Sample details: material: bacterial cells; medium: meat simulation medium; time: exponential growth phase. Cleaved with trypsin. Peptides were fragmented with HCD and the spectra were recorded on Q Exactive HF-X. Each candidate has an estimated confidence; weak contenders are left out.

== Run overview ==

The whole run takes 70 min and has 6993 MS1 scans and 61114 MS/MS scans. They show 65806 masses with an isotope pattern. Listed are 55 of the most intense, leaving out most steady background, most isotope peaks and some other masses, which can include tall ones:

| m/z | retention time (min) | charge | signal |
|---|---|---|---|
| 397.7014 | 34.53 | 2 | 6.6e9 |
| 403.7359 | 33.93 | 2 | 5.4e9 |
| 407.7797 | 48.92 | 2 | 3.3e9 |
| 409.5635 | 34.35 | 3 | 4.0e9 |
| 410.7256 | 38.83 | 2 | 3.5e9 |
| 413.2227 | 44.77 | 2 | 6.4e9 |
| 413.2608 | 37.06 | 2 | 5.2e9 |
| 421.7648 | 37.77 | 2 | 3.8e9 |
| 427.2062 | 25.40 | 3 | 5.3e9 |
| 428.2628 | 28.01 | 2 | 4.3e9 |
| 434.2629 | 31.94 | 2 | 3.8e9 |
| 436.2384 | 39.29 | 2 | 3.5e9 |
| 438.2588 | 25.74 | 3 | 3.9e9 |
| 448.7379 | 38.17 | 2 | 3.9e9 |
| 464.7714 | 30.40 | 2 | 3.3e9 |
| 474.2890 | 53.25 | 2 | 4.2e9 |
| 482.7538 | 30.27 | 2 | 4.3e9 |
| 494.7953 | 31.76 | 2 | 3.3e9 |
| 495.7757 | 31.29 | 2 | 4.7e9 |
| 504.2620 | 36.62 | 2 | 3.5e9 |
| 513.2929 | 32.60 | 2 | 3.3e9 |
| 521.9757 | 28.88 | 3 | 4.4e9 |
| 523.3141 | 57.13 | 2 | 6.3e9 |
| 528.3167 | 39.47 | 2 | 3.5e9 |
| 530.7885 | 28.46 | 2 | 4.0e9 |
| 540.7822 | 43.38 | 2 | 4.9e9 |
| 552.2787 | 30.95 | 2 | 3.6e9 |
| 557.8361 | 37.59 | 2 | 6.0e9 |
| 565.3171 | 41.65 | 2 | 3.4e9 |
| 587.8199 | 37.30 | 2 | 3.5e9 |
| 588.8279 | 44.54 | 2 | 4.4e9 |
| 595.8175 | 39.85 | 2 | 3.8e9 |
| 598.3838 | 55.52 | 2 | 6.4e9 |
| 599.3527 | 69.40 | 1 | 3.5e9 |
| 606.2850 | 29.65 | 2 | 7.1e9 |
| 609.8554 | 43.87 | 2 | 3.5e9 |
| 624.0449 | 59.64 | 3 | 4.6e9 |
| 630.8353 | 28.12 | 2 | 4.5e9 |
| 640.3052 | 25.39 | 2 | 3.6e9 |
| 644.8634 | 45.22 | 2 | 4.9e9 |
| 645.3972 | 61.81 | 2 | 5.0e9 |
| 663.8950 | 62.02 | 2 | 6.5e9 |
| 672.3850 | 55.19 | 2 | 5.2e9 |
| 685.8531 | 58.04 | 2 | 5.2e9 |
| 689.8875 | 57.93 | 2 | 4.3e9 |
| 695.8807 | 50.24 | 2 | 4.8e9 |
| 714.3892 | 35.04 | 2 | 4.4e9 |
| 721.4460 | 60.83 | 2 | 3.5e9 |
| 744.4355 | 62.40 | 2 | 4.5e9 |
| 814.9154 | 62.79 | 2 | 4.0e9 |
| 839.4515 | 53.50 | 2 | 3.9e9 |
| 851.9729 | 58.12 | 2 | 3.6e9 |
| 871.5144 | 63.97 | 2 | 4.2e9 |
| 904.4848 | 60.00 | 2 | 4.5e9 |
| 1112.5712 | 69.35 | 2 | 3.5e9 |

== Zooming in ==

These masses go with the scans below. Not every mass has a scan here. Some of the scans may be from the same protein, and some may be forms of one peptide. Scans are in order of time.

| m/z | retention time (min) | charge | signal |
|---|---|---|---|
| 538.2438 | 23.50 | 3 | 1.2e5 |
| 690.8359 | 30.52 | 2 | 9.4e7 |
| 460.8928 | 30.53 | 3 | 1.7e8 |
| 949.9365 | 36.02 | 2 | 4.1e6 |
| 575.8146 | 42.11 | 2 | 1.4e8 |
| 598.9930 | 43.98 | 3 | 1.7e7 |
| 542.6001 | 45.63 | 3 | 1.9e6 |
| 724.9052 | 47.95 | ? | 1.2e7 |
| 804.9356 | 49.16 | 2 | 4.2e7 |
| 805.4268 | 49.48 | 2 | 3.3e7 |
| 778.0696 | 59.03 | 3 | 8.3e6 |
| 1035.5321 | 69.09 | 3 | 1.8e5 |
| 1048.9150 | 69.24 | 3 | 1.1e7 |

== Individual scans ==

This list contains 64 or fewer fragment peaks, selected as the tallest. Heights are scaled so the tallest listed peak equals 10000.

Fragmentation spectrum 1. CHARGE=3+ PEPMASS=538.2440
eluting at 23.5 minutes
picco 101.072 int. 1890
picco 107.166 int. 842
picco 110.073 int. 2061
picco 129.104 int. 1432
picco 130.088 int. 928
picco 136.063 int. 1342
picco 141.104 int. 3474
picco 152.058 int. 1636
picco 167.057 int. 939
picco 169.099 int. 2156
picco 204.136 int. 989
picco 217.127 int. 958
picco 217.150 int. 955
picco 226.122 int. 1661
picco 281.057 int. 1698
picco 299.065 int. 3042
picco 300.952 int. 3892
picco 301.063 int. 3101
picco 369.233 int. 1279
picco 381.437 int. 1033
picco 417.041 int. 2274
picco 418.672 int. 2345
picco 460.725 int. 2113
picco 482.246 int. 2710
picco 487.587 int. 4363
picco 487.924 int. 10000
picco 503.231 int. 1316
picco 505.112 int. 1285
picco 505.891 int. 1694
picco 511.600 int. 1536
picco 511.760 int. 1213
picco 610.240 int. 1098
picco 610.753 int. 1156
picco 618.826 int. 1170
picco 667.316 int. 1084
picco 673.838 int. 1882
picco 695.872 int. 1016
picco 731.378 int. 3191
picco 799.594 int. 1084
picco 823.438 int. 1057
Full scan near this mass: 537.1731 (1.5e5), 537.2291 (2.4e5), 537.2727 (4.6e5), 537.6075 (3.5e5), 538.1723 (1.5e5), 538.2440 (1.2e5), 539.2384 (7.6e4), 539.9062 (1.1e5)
Peptide call: none found

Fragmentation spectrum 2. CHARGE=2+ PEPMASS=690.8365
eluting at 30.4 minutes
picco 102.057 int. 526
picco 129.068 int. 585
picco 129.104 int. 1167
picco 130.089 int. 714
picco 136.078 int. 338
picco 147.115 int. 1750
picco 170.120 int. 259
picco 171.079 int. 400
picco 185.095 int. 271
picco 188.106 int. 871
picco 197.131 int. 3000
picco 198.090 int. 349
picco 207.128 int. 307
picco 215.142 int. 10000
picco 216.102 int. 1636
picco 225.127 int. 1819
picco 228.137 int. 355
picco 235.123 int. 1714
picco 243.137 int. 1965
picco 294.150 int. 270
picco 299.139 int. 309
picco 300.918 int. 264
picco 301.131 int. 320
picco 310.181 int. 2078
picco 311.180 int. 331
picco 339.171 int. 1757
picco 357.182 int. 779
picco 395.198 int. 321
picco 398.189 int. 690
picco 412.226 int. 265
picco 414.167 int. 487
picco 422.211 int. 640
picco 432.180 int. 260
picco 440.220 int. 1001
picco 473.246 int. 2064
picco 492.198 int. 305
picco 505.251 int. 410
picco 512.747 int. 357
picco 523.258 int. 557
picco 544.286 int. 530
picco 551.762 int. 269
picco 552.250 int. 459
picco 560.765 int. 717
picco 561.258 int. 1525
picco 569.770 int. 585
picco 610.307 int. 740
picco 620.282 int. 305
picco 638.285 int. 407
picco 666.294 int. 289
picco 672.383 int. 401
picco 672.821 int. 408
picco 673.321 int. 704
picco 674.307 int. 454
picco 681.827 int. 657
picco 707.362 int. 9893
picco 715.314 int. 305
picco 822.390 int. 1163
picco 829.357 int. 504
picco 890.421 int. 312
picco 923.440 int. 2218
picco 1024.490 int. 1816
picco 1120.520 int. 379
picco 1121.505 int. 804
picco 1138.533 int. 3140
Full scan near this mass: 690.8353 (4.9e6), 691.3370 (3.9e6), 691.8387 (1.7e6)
Peptide call: EINTTDPHYYK, 99%
Assigned peaks: y1 = 147.115, y2 = 310.181, y3 = 473.246, y4 = 610.307, y5 = 707.362, y6 = 822.390, y7 = 923.440, y8 = 1024.490, y8(2+) = 512.747, y9 = 1138.533, y9(2+) = 569.770, b2 = 243.137, b3 = 357.182, b6 = 674.307, y1-18 = 129.104, y1-17 = 130.089, y9-18 = 1120.520, y9-17 = 1121.505, y9-18(2+) = 560.765, y9-17(2+) = 561.258, b2-18 = 225.127, b3-18 = 339.171, b4-18 = 440.220, b8-18 = 890.421, a1 = 102.057, a2 = 215.142, p-18(2+) = 681.827, internal-NT-28 = 188.106, internal-NT-18 = 198.090, internal-PH-28 = 207.128, internal-NT = 216.102, internal-IN = 228.137, internal-PH = 235.123, internal-PHY = 398.189, internal-NTTD = 432.180, Y immonium = 136.078

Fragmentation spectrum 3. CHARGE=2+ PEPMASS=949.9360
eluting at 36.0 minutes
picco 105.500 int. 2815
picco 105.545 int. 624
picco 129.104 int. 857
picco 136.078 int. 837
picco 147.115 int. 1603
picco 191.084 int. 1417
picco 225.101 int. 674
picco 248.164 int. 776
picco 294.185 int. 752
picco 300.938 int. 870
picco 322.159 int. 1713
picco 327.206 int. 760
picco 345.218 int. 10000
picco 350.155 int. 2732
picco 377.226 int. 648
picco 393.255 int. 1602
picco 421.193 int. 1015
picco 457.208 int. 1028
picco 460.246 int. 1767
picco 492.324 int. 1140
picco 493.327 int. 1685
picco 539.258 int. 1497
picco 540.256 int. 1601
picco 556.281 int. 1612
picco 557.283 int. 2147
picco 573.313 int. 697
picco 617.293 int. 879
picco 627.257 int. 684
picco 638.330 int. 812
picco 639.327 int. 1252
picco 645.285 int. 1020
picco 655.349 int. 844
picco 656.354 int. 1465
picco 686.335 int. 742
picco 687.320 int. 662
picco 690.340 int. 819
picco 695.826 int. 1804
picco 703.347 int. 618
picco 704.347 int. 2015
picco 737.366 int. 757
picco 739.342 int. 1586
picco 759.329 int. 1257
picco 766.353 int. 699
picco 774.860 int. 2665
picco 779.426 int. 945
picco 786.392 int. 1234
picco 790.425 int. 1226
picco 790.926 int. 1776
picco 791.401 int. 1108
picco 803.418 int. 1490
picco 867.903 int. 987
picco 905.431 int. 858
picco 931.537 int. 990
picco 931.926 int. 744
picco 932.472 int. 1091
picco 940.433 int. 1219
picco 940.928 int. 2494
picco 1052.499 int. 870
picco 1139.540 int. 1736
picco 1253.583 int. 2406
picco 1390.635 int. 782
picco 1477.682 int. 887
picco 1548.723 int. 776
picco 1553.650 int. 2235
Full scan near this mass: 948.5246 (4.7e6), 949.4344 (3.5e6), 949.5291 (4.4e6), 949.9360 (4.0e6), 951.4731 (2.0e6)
Peptide call: YWASHNSFNTTEDPTK with an M+1 precursor, 99%
Assigned peaks: y1 = 147.115, y2 = 248.164, y3 = 345.218, y4 = 460.246, y6 = 690.340, y8 = 905.431, y9 = 1052.499, y10 = 1139.540, y11 = 1253.583, y12 = 1390.635, y12(2+) = 695.826, y13 = 1477.682, y13(2+) = 739.342, y14 = 1548.723, y14(2+) = 774.860, y15(2+) = 867.903, b2 = 350.155, b3 = 421.193, b5 = 645.285, b6 = 759.329, b13 = 1553.650, y1-18 = 129.104, y3-18 = 327.206, y14-17(2+) = 766.353, a2 = 322.159, a5 = 617.293, p-18(2+) = 940.433, p-17(2+) = 940.928, internal-SH = 225.101, Y immonium = 136.078

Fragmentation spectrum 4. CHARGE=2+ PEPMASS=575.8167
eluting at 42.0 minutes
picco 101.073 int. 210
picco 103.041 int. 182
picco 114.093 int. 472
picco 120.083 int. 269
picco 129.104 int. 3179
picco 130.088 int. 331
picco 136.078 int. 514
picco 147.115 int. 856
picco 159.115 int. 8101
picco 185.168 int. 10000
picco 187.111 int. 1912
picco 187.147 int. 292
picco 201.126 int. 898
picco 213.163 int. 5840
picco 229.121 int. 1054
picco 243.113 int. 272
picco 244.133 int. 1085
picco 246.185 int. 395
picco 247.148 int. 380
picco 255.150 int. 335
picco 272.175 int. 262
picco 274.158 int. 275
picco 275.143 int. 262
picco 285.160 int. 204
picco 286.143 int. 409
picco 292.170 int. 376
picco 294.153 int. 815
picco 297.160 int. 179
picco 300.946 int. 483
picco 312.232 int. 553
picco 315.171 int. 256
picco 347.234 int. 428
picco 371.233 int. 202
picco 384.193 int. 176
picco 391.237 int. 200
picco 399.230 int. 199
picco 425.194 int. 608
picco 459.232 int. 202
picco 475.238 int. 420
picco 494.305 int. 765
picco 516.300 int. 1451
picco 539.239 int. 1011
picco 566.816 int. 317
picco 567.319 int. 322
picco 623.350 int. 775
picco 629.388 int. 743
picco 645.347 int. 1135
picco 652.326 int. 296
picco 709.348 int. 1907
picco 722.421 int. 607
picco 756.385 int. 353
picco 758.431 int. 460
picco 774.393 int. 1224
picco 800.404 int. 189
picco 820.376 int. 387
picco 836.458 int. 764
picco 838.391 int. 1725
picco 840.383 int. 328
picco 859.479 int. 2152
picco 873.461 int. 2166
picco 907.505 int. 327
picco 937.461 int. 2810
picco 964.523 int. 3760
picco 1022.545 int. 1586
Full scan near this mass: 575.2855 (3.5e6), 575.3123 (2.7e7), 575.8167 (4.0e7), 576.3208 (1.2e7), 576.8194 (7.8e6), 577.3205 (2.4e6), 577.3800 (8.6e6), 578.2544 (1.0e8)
Peptide call: SVGANVEFTVK, 99%
Assigned peaks: y1 = 147.115, y2 = 246.185, y3 = 347.234, y4 = 494.305, y5 = 623.350, y6 = 722.421, y7 = 836.458, y8 = 907.505, y9 = 964.523, b2 = 187.111, b3 = 244.133, b4 = 315.171, y1-18 = 129.104, y1-17 = 130.088, b4-18 = 297.160, a2 = 159.115, p-18(2+) = 566.816, internal-GAN = 243.113, internal-ANV = 285.160, F immonium = 120.083, p-18(2+) 13C = 567.319

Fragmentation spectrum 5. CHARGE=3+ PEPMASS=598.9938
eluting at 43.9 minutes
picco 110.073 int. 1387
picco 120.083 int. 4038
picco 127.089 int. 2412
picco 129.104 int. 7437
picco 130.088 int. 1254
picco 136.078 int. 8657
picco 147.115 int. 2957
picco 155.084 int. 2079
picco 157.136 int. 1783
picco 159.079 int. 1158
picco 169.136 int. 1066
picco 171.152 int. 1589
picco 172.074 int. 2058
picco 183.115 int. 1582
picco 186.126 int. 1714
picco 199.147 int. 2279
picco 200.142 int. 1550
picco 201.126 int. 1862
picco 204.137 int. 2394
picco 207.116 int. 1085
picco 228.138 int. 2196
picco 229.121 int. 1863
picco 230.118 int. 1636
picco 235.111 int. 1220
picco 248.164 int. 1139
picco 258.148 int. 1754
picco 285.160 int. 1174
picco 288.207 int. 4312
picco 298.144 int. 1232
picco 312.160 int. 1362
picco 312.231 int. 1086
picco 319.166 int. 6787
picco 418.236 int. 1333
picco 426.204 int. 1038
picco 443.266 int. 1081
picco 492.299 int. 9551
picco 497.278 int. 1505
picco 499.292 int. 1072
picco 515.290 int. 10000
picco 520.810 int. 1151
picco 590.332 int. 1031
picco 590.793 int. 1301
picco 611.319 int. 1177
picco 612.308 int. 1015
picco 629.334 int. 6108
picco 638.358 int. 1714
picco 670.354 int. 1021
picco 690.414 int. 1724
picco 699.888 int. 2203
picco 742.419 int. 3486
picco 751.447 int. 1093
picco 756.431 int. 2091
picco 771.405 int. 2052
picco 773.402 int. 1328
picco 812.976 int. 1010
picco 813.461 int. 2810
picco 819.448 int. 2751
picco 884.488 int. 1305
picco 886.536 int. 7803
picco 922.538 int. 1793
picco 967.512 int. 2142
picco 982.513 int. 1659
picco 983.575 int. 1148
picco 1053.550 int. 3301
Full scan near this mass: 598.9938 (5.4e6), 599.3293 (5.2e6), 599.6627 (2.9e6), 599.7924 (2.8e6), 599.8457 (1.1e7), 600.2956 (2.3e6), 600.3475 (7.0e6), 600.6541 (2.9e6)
Peptide call: GKTGVFTGAYAINPVN[+0.9840]GK, 99%
Assigned peaks: y1 = 147.115, y2 = 204.137, y3 = 319.166, y4 = 418.236, y5 = 515.290, y5(2+) = 258.148, y6 = 629.334, y7 = 742.419, y8 = 813.461, b2 = 186.126, b5 = 443.266, b9 = 819.448, b10 = 982.513, b11 = 1053.550, y1-18 = 129.104, y1-17 = 130.088, y6-17 = 612.308, internal-TG = 159.079, internal-IN-28 = 200.142, internal-AY-28 = 207.116, internal-IN = 228.138, internal-TGA = 230.118, internal-AY = 235.111, internal-PVN[+0.9840] = 312.160, internal-NPVN[+0.9840] = 426.204, F immonium = 120.083, Y immonium = 136.078

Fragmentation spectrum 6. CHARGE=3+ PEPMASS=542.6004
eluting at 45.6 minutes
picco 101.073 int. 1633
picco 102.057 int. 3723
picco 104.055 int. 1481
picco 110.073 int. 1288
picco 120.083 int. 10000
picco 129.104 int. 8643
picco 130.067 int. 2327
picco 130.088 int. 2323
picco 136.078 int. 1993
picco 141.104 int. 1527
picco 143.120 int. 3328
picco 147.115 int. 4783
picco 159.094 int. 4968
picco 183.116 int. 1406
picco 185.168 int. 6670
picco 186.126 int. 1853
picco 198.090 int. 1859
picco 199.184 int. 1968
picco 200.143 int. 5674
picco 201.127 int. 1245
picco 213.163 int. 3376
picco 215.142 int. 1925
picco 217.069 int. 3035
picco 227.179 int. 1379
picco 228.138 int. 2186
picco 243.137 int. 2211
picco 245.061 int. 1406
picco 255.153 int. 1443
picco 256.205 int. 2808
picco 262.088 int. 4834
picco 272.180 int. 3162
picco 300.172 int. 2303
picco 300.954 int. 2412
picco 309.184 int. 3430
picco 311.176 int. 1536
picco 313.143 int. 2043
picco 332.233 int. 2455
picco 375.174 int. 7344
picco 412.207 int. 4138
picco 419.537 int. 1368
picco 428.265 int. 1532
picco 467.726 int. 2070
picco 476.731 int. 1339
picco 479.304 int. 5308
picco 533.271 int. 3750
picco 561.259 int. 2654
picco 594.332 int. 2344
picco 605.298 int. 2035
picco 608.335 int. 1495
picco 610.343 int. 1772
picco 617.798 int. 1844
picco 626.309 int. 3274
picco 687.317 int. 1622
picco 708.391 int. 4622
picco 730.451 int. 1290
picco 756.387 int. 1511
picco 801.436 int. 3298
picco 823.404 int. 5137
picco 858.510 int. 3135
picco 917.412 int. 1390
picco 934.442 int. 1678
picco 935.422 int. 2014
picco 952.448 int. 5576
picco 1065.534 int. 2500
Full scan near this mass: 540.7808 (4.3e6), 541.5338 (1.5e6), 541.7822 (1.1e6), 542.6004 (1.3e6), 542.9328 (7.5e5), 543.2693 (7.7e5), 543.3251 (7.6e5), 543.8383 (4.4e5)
Peptide call: M[+15.9949]NLWLEDNDFGKK, 99%
Assigned peaks: y1 = 147.115, y3 = 332.233, y4 = 479.304, y5 = 594.332, y7 = 823.404, y7(2+) = 412.207, y8 = 952.448, y8(2+) = 476.731, y9 = 1065.534, y9(2+) = 533.271, y10(2+) = 626.309, b2 = 262.088, b3 = 375.174, b4 = 561.259, y1-18 = 129.104, y1-17 = 130.088, y8-18 = 934.442, y8-17 = 935.422, y8-18(2+) = 467.726, y10-17(2+) = 617.798, b2-64 = 198.090, b2-17 = 245.061, b3-64 = 311.176, b5-64 = 610.343, internal-GK = 186.126, internal-NL-28 = 200.143, internal-LE-28 = 215.142, internal-NL = 228.138, internal-LE = 243.137, internal-LW-28 = 272.180, internal-LW = 300.172, E immonium = 102.057, M immonium = 104.055, F immonium = 120.083, W immonium = 159.094

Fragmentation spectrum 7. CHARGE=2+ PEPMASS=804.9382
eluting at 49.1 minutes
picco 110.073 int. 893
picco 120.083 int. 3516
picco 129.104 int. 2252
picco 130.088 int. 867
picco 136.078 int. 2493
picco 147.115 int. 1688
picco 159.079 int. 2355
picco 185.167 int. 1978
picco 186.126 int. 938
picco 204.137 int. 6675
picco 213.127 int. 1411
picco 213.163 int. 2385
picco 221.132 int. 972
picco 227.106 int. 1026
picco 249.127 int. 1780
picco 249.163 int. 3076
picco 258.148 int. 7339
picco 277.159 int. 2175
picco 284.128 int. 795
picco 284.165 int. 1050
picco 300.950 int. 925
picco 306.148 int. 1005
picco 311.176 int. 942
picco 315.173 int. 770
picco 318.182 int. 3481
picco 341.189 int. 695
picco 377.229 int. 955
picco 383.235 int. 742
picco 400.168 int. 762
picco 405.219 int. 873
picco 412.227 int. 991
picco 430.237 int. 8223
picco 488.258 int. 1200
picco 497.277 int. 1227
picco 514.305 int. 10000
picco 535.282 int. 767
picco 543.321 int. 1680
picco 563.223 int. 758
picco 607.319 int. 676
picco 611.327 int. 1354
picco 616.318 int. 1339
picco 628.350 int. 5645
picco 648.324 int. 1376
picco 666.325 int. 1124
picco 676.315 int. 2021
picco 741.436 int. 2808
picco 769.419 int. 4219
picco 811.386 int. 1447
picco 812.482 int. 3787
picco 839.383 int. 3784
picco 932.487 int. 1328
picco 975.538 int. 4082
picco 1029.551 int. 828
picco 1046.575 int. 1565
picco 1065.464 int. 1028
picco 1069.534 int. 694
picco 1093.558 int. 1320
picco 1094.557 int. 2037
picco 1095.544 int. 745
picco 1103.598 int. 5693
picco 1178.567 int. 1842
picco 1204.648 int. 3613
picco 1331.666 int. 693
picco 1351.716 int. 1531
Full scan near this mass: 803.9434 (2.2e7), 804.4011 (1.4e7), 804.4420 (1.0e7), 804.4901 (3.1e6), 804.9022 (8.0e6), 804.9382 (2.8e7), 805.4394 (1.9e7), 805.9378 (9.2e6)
Peptide call: TGVFTGAYAINPVNGK, 99%
Assigned peaks: y1 = 147.115, y2 = 204.137, y3 = 318.182, y5 = 514.305, y6 = 628.350, y7 = 741.436, y9 = 975.538, y10 = 1046.575, y11 = 1103.598, y12 = 1204.648, y13 = 1351.716, b2 = 159.079, b3 = 258.148, b4 = 405.219, y1-18 = 129.104, y1-17 = 130.088, y2-18 = 186.126, y5-17 = 497.277, y6-17 = 611.327, y10-17 = 1029.551, b5-18 = 488.258, b7-18 = 616.318, internal-FT-28 = 221.132, internal-FT = 249.127, internal-FTG = 306.148, internal-NPV = 311.176, F immonium = 120.083, Y immonium = 136.078
Probable second peptide in the scan: YLFDHYPELPEGK (2+), giving b2 = 277.159, y4 = 430.237, y5 = 543.321, b5 = 676.315, y7 = 769.419, b6 = 839.383, y8 = 932.487, b9 = 1178.567

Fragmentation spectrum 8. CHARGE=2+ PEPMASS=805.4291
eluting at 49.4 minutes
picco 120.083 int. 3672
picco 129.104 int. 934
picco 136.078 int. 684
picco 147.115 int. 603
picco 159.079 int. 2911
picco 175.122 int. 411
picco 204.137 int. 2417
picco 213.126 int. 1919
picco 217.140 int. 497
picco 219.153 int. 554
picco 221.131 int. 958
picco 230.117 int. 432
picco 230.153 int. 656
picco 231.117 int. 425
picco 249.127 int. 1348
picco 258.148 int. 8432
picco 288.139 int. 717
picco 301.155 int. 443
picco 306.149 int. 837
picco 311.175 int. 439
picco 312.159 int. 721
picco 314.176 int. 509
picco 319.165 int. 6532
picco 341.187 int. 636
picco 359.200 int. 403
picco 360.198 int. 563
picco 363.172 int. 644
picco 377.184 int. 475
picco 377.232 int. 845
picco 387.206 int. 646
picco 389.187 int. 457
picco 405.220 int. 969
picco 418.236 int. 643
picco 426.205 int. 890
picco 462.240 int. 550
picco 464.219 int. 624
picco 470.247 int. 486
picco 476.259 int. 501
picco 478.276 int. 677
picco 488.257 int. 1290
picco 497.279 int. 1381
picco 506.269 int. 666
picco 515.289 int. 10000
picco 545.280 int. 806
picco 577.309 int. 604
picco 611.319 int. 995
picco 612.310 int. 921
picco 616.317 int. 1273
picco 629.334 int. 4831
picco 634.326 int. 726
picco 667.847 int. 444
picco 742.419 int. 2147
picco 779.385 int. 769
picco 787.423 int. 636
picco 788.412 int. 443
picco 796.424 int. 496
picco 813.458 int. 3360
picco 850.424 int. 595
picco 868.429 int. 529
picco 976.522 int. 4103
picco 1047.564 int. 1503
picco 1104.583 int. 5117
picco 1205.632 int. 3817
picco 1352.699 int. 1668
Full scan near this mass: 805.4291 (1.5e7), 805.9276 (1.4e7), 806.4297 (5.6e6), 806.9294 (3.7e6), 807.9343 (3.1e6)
Relative to scan 7, this peptide measures about 0.98 Da heavier. The peaks in common include that scan's b2, b3, b4, y1 and y2. Shifted by that mass: that scan's y3 to 319.165, y5 to 515.289, y6 to 629.334, y7 to 742.419, y9 to 976.522.
Peptide call: TGVFTGAYAINPVN[+0.9840]GK, 99%
Assigned peaks: y1 = 147.115, y2 = 204.137, y3 = 319.165, y4 = 418.236, y5 = 515.289, y6 = 629.334, y7 = 742.419, y8 = 813.458, y9 = 976.522, y10 = 1047.564, y11 = 1104.583, y12 = 1205.632, y13 = 1352.699, b2 = 159.079, b3 = 258.148, b4 = 405.220, b5 = 506.269, b7 = 634.326, b9 = 868.429, y1-18 = 129.104, y3-18 = 301.155, y6-17 = 612.310, y13-18(2+) = 667.847, b4-18 = 387.206, b5-18 = 488.257, b6-18 = 545.280, b7-18 = 616.317, b8-18 = 779.385, b9-18 = 850.424, a3 = 230.153, a5 = 478.276, p-18(2+) = 796.424, internal-FT-28 = 221.131, internal-TGA = 230.117, internal-FT-18 = 231.117, internal-FT = 249.127, internal-FTG-18 = 288.139, internal-FTG = 306.149, internal-NPV = 311.175, internal-PVN[+0.9840] = 312.159, internal-GAYA = 363.172, internal-FTGA = 377.184, internal-NPVN[+0.9840] = 426.205, internal-YAIN = 462.240, F immonium = 120.083, Y immonium = 136.078

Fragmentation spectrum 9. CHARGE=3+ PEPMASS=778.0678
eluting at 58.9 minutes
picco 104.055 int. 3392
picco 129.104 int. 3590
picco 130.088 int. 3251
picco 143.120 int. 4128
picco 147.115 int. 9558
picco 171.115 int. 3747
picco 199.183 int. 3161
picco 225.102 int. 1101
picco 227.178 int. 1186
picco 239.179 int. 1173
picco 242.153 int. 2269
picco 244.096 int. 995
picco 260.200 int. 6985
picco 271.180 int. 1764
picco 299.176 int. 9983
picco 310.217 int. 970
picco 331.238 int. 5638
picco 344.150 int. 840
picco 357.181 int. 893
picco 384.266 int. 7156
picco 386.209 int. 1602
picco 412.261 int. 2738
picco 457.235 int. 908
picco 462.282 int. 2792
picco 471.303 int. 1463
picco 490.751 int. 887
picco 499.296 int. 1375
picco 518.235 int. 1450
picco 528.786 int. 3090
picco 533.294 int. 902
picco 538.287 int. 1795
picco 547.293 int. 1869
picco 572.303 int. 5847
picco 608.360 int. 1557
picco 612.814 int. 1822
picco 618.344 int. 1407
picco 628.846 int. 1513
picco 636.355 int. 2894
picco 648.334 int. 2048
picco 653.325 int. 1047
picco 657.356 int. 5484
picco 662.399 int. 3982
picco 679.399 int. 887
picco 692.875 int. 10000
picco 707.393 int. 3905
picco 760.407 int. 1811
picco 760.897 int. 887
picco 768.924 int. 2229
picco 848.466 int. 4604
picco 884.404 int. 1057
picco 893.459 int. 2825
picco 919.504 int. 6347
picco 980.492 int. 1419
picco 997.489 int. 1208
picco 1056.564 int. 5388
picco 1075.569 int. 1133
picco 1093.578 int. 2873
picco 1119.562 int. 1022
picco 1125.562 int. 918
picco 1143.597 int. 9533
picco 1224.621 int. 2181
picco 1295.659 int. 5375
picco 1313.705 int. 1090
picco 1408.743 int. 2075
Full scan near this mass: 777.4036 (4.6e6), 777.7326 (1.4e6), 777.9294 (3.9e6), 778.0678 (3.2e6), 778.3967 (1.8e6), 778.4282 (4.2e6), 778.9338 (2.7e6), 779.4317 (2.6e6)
Peptide call: LLDDLELVDWPESIKDM[+15.9949]QR with an M+1 precursor, 70%; else something unlisted, 30%
Assigned peaks: y7 = 893.459, y9 = 1119.562, y10(2+) = 653.325, b2 = 227.178, b4 = 457.235, a2 = 199.183, M immonium = 104.055

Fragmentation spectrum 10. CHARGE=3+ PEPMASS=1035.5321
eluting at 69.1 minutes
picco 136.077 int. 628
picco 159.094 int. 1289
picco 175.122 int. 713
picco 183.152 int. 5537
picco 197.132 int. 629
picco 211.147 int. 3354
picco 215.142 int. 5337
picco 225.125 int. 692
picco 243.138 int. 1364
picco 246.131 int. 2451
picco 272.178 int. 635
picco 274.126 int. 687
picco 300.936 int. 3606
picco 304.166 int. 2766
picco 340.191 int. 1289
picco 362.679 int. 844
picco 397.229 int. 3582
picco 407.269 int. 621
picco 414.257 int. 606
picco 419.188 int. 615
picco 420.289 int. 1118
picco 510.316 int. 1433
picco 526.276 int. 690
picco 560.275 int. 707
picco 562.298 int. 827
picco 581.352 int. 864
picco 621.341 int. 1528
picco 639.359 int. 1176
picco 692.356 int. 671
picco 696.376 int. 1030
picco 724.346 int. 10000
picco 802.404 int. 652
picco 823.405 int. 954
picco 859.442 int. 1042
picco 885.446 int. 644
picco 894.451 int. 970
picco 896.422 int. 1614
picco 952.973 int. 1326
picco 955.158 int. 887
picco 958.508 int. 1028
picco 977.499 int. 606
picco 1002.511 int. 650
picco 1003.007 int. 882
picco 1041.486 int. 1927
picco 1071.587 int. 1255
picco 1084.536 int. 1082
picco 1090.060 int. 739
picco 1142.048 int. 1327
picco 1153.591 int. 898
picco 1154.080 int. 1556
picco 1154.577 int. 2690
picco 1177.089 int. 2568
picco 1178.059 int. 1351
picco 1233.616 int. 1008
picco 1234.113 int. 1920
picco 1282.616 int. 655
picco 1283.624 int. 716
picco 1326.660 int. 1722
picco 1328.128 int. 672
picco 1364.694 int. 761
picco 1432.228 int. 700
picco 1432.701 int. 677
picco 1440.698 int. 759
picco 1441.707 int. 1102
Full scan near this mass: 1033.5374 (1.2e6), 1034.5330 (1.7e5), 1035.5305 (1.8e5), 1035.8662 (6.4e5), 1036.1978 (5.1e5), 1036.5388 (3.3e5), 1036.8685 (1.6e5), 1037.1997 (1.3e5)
Peptide call: EIPIWIADYVLSTYGTGAIM[+15.9949]AVPAHDER, 99%
Assigned peaks: y1 = 175.122, y2 = 304.166, y3 = 419.188, y6 = 724.346, y6(2+) = 362.679, y7 = 823.405, y8 = 894.451, y9 = 1041.486, y10 = 1154.577, y12 = 1282.616, y13(2+) = 692.356, y14 = 1440.698, y15(2+) = 802.404, y17(2+) = 896.422, y18(2+) = 952.973, y19(2+) = 1002.511, y22(2+) = 1177.089, y23(2+) = 1233.616, y24(2+) = 1326.660, b2 = 243.138, b3 = 340.191, b5 = 639.359, y9-64 = 977.499, b2-18 = 225.125, b5-18 = 621.341, a2 = 215.142, internal-IP-28 = 183.152, internal-VP = 197.132, internal-IP = 211.147, internal-PIW = 397.229, internal-IPIW = 510.316, internal-PIWIA = 581.352, internal-PIWIAD = 696.376, Y immonium = 136.077, W immonium = 159.094, y19(2+) 13C = 1003.007, y23(2+) 13C = 1234.113, y12 13C = 1283.624, y14 13C = 1441.707

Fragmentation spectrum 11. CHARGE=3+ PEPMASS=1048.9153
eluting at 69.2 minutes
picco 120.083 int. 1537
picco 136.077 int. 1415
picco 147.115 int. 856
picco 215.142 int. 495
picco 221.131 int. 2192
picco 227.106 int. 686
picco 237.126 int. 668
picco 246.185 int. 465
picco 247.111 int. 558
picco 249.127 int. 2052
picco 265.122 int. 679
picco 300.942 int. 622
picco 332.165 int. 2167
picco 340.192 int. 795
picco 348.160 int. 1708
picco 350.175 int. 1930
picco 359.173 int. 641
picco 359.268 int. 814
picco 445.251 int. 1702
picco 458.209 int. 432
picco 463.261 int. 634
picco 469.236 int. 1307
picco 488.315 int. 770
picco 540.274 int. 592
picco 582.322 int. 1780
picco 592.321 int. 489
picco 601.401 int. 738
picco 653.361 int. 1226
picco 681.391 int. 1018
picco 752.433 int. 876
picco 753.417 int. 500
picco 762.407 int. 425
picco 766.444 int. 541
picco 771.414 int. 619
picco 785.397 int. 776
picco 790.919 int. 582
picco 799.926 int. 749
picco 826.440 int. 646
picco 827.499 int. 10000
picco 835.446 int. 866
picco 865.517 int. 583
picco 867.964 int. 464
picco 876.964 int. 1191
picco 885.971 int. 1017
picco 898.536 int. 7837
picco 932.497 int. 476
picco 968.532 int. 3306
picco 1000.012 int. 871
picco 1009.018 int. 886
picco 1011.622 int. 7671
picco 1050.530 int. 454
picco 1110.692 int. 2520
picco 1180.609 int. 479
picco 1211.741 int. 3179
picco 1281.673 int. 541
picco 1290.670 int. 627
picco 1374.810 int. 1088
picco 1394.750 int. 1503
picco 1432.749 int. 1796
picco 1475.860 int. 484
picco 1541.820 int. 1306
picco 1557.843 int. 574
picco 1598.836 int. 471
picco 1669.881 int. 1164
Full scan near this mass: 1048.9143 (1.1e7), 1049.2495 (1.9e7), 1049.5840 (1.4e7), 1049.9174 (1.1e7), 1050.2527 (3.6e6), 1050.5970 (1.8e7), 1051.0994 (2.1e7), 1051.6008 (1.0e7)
Peptide call: TFTIFTTRPDTLFGATYTVLAPELELVK, 99%
Assigned peaks: y1 = 147.115, y2 = 246.185, y3 = 359.268, y4 = 488.315, y5 = 601.401, y7 = 827.499, y8 = 898.536, y9 = 1011.622, y10 = 1110.692, y11 = 1211.741, y12 = 1374.810, y13 = 1475.860, b2 = 249.127, b3 = 350.175, b4 = 463.261, b8 = 968.532, b10 = 1180.609, b11 = 1281.673, b12 = 1394.750, b13 = 1541.820, b13(2+) = 771.414, b14 = 1598.836, b14(2+) = 799.926, b15 = 1669.881, b15(2+) = 835.446, b16(2+) = 885.971, b3-18 = 332.165, b4-18 = 445.251, b5-18 = 592.321, b13-18(2+) = 762.407, b14-18(2+) = 790.919, b15-18(2+) = 826.440, b16-18(2+) = 876.964, b18-18(2+) = 1009.018, a2 = 221.131, internal-TI = 215.142, internal-PE = 227.106, internal-TY-28 = 237.126, internal-TY-18 = 247.111, internal-TY = 265.122, internal-PEL = 340.192, internal-PELE = 469.236, internal-PELEL = 582.322, internal-PELELV = 681.391, F immonium = 120.083, Y immonium = 136.077

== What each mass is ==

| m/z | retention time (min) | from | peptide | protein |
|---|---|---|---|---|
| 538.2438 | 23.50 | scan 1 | no label | - |
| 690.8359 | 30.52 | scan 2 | EINTTDPHYYK | leuS |
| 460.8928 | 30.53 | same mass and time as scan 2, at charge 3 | EINTTDPHYYK | leuS |
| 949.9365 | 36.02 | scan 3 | YWASHNSFNTTEDPTK with an M+1 precursor | leuS |
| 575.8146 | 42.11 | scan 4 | SVGANVEFTVK | leuS |
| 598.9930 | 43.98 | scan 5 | GKTGVFTGAYAINPVN[+0.9840]GK | leuS |
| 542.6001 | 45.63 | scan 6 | M[+15.9949]NLWLEDNDFGKK | leuS |
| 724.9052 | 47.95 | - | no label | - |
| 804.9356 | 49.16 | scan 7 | TGVFTGAYAINPVNGK | leuS |
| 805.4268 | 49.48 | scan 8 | TGVFTGAYAINPVN[+0.9840]GK | leuS |
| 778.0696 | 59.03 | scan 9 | LLDDLELVDWPESIKDM[+15.9949]QR with an M+1 precursor (uncertain) | leuS, if the peptide is right |
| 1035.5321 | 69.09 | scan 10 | EIPIWIADYVLSTYGTGAIM[+15.9949]AVPAHDER | leuS |
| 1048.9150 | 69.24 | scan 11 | TFTIFTTRPDTLFGATYTVLAPELELVK | leuS |

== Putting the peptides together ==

- Scans 2, 3, 4, 5, 6, 7, 8, 10 and 11: 8 peptides of Leucine--tRNA ligase (leuS, A0AAW8RHJ0). These scans cover residues 15-30, 123-133, 225-235, 240-267, 299-344 and 394-406 of its 804 residues. Scan 9 may belong here too.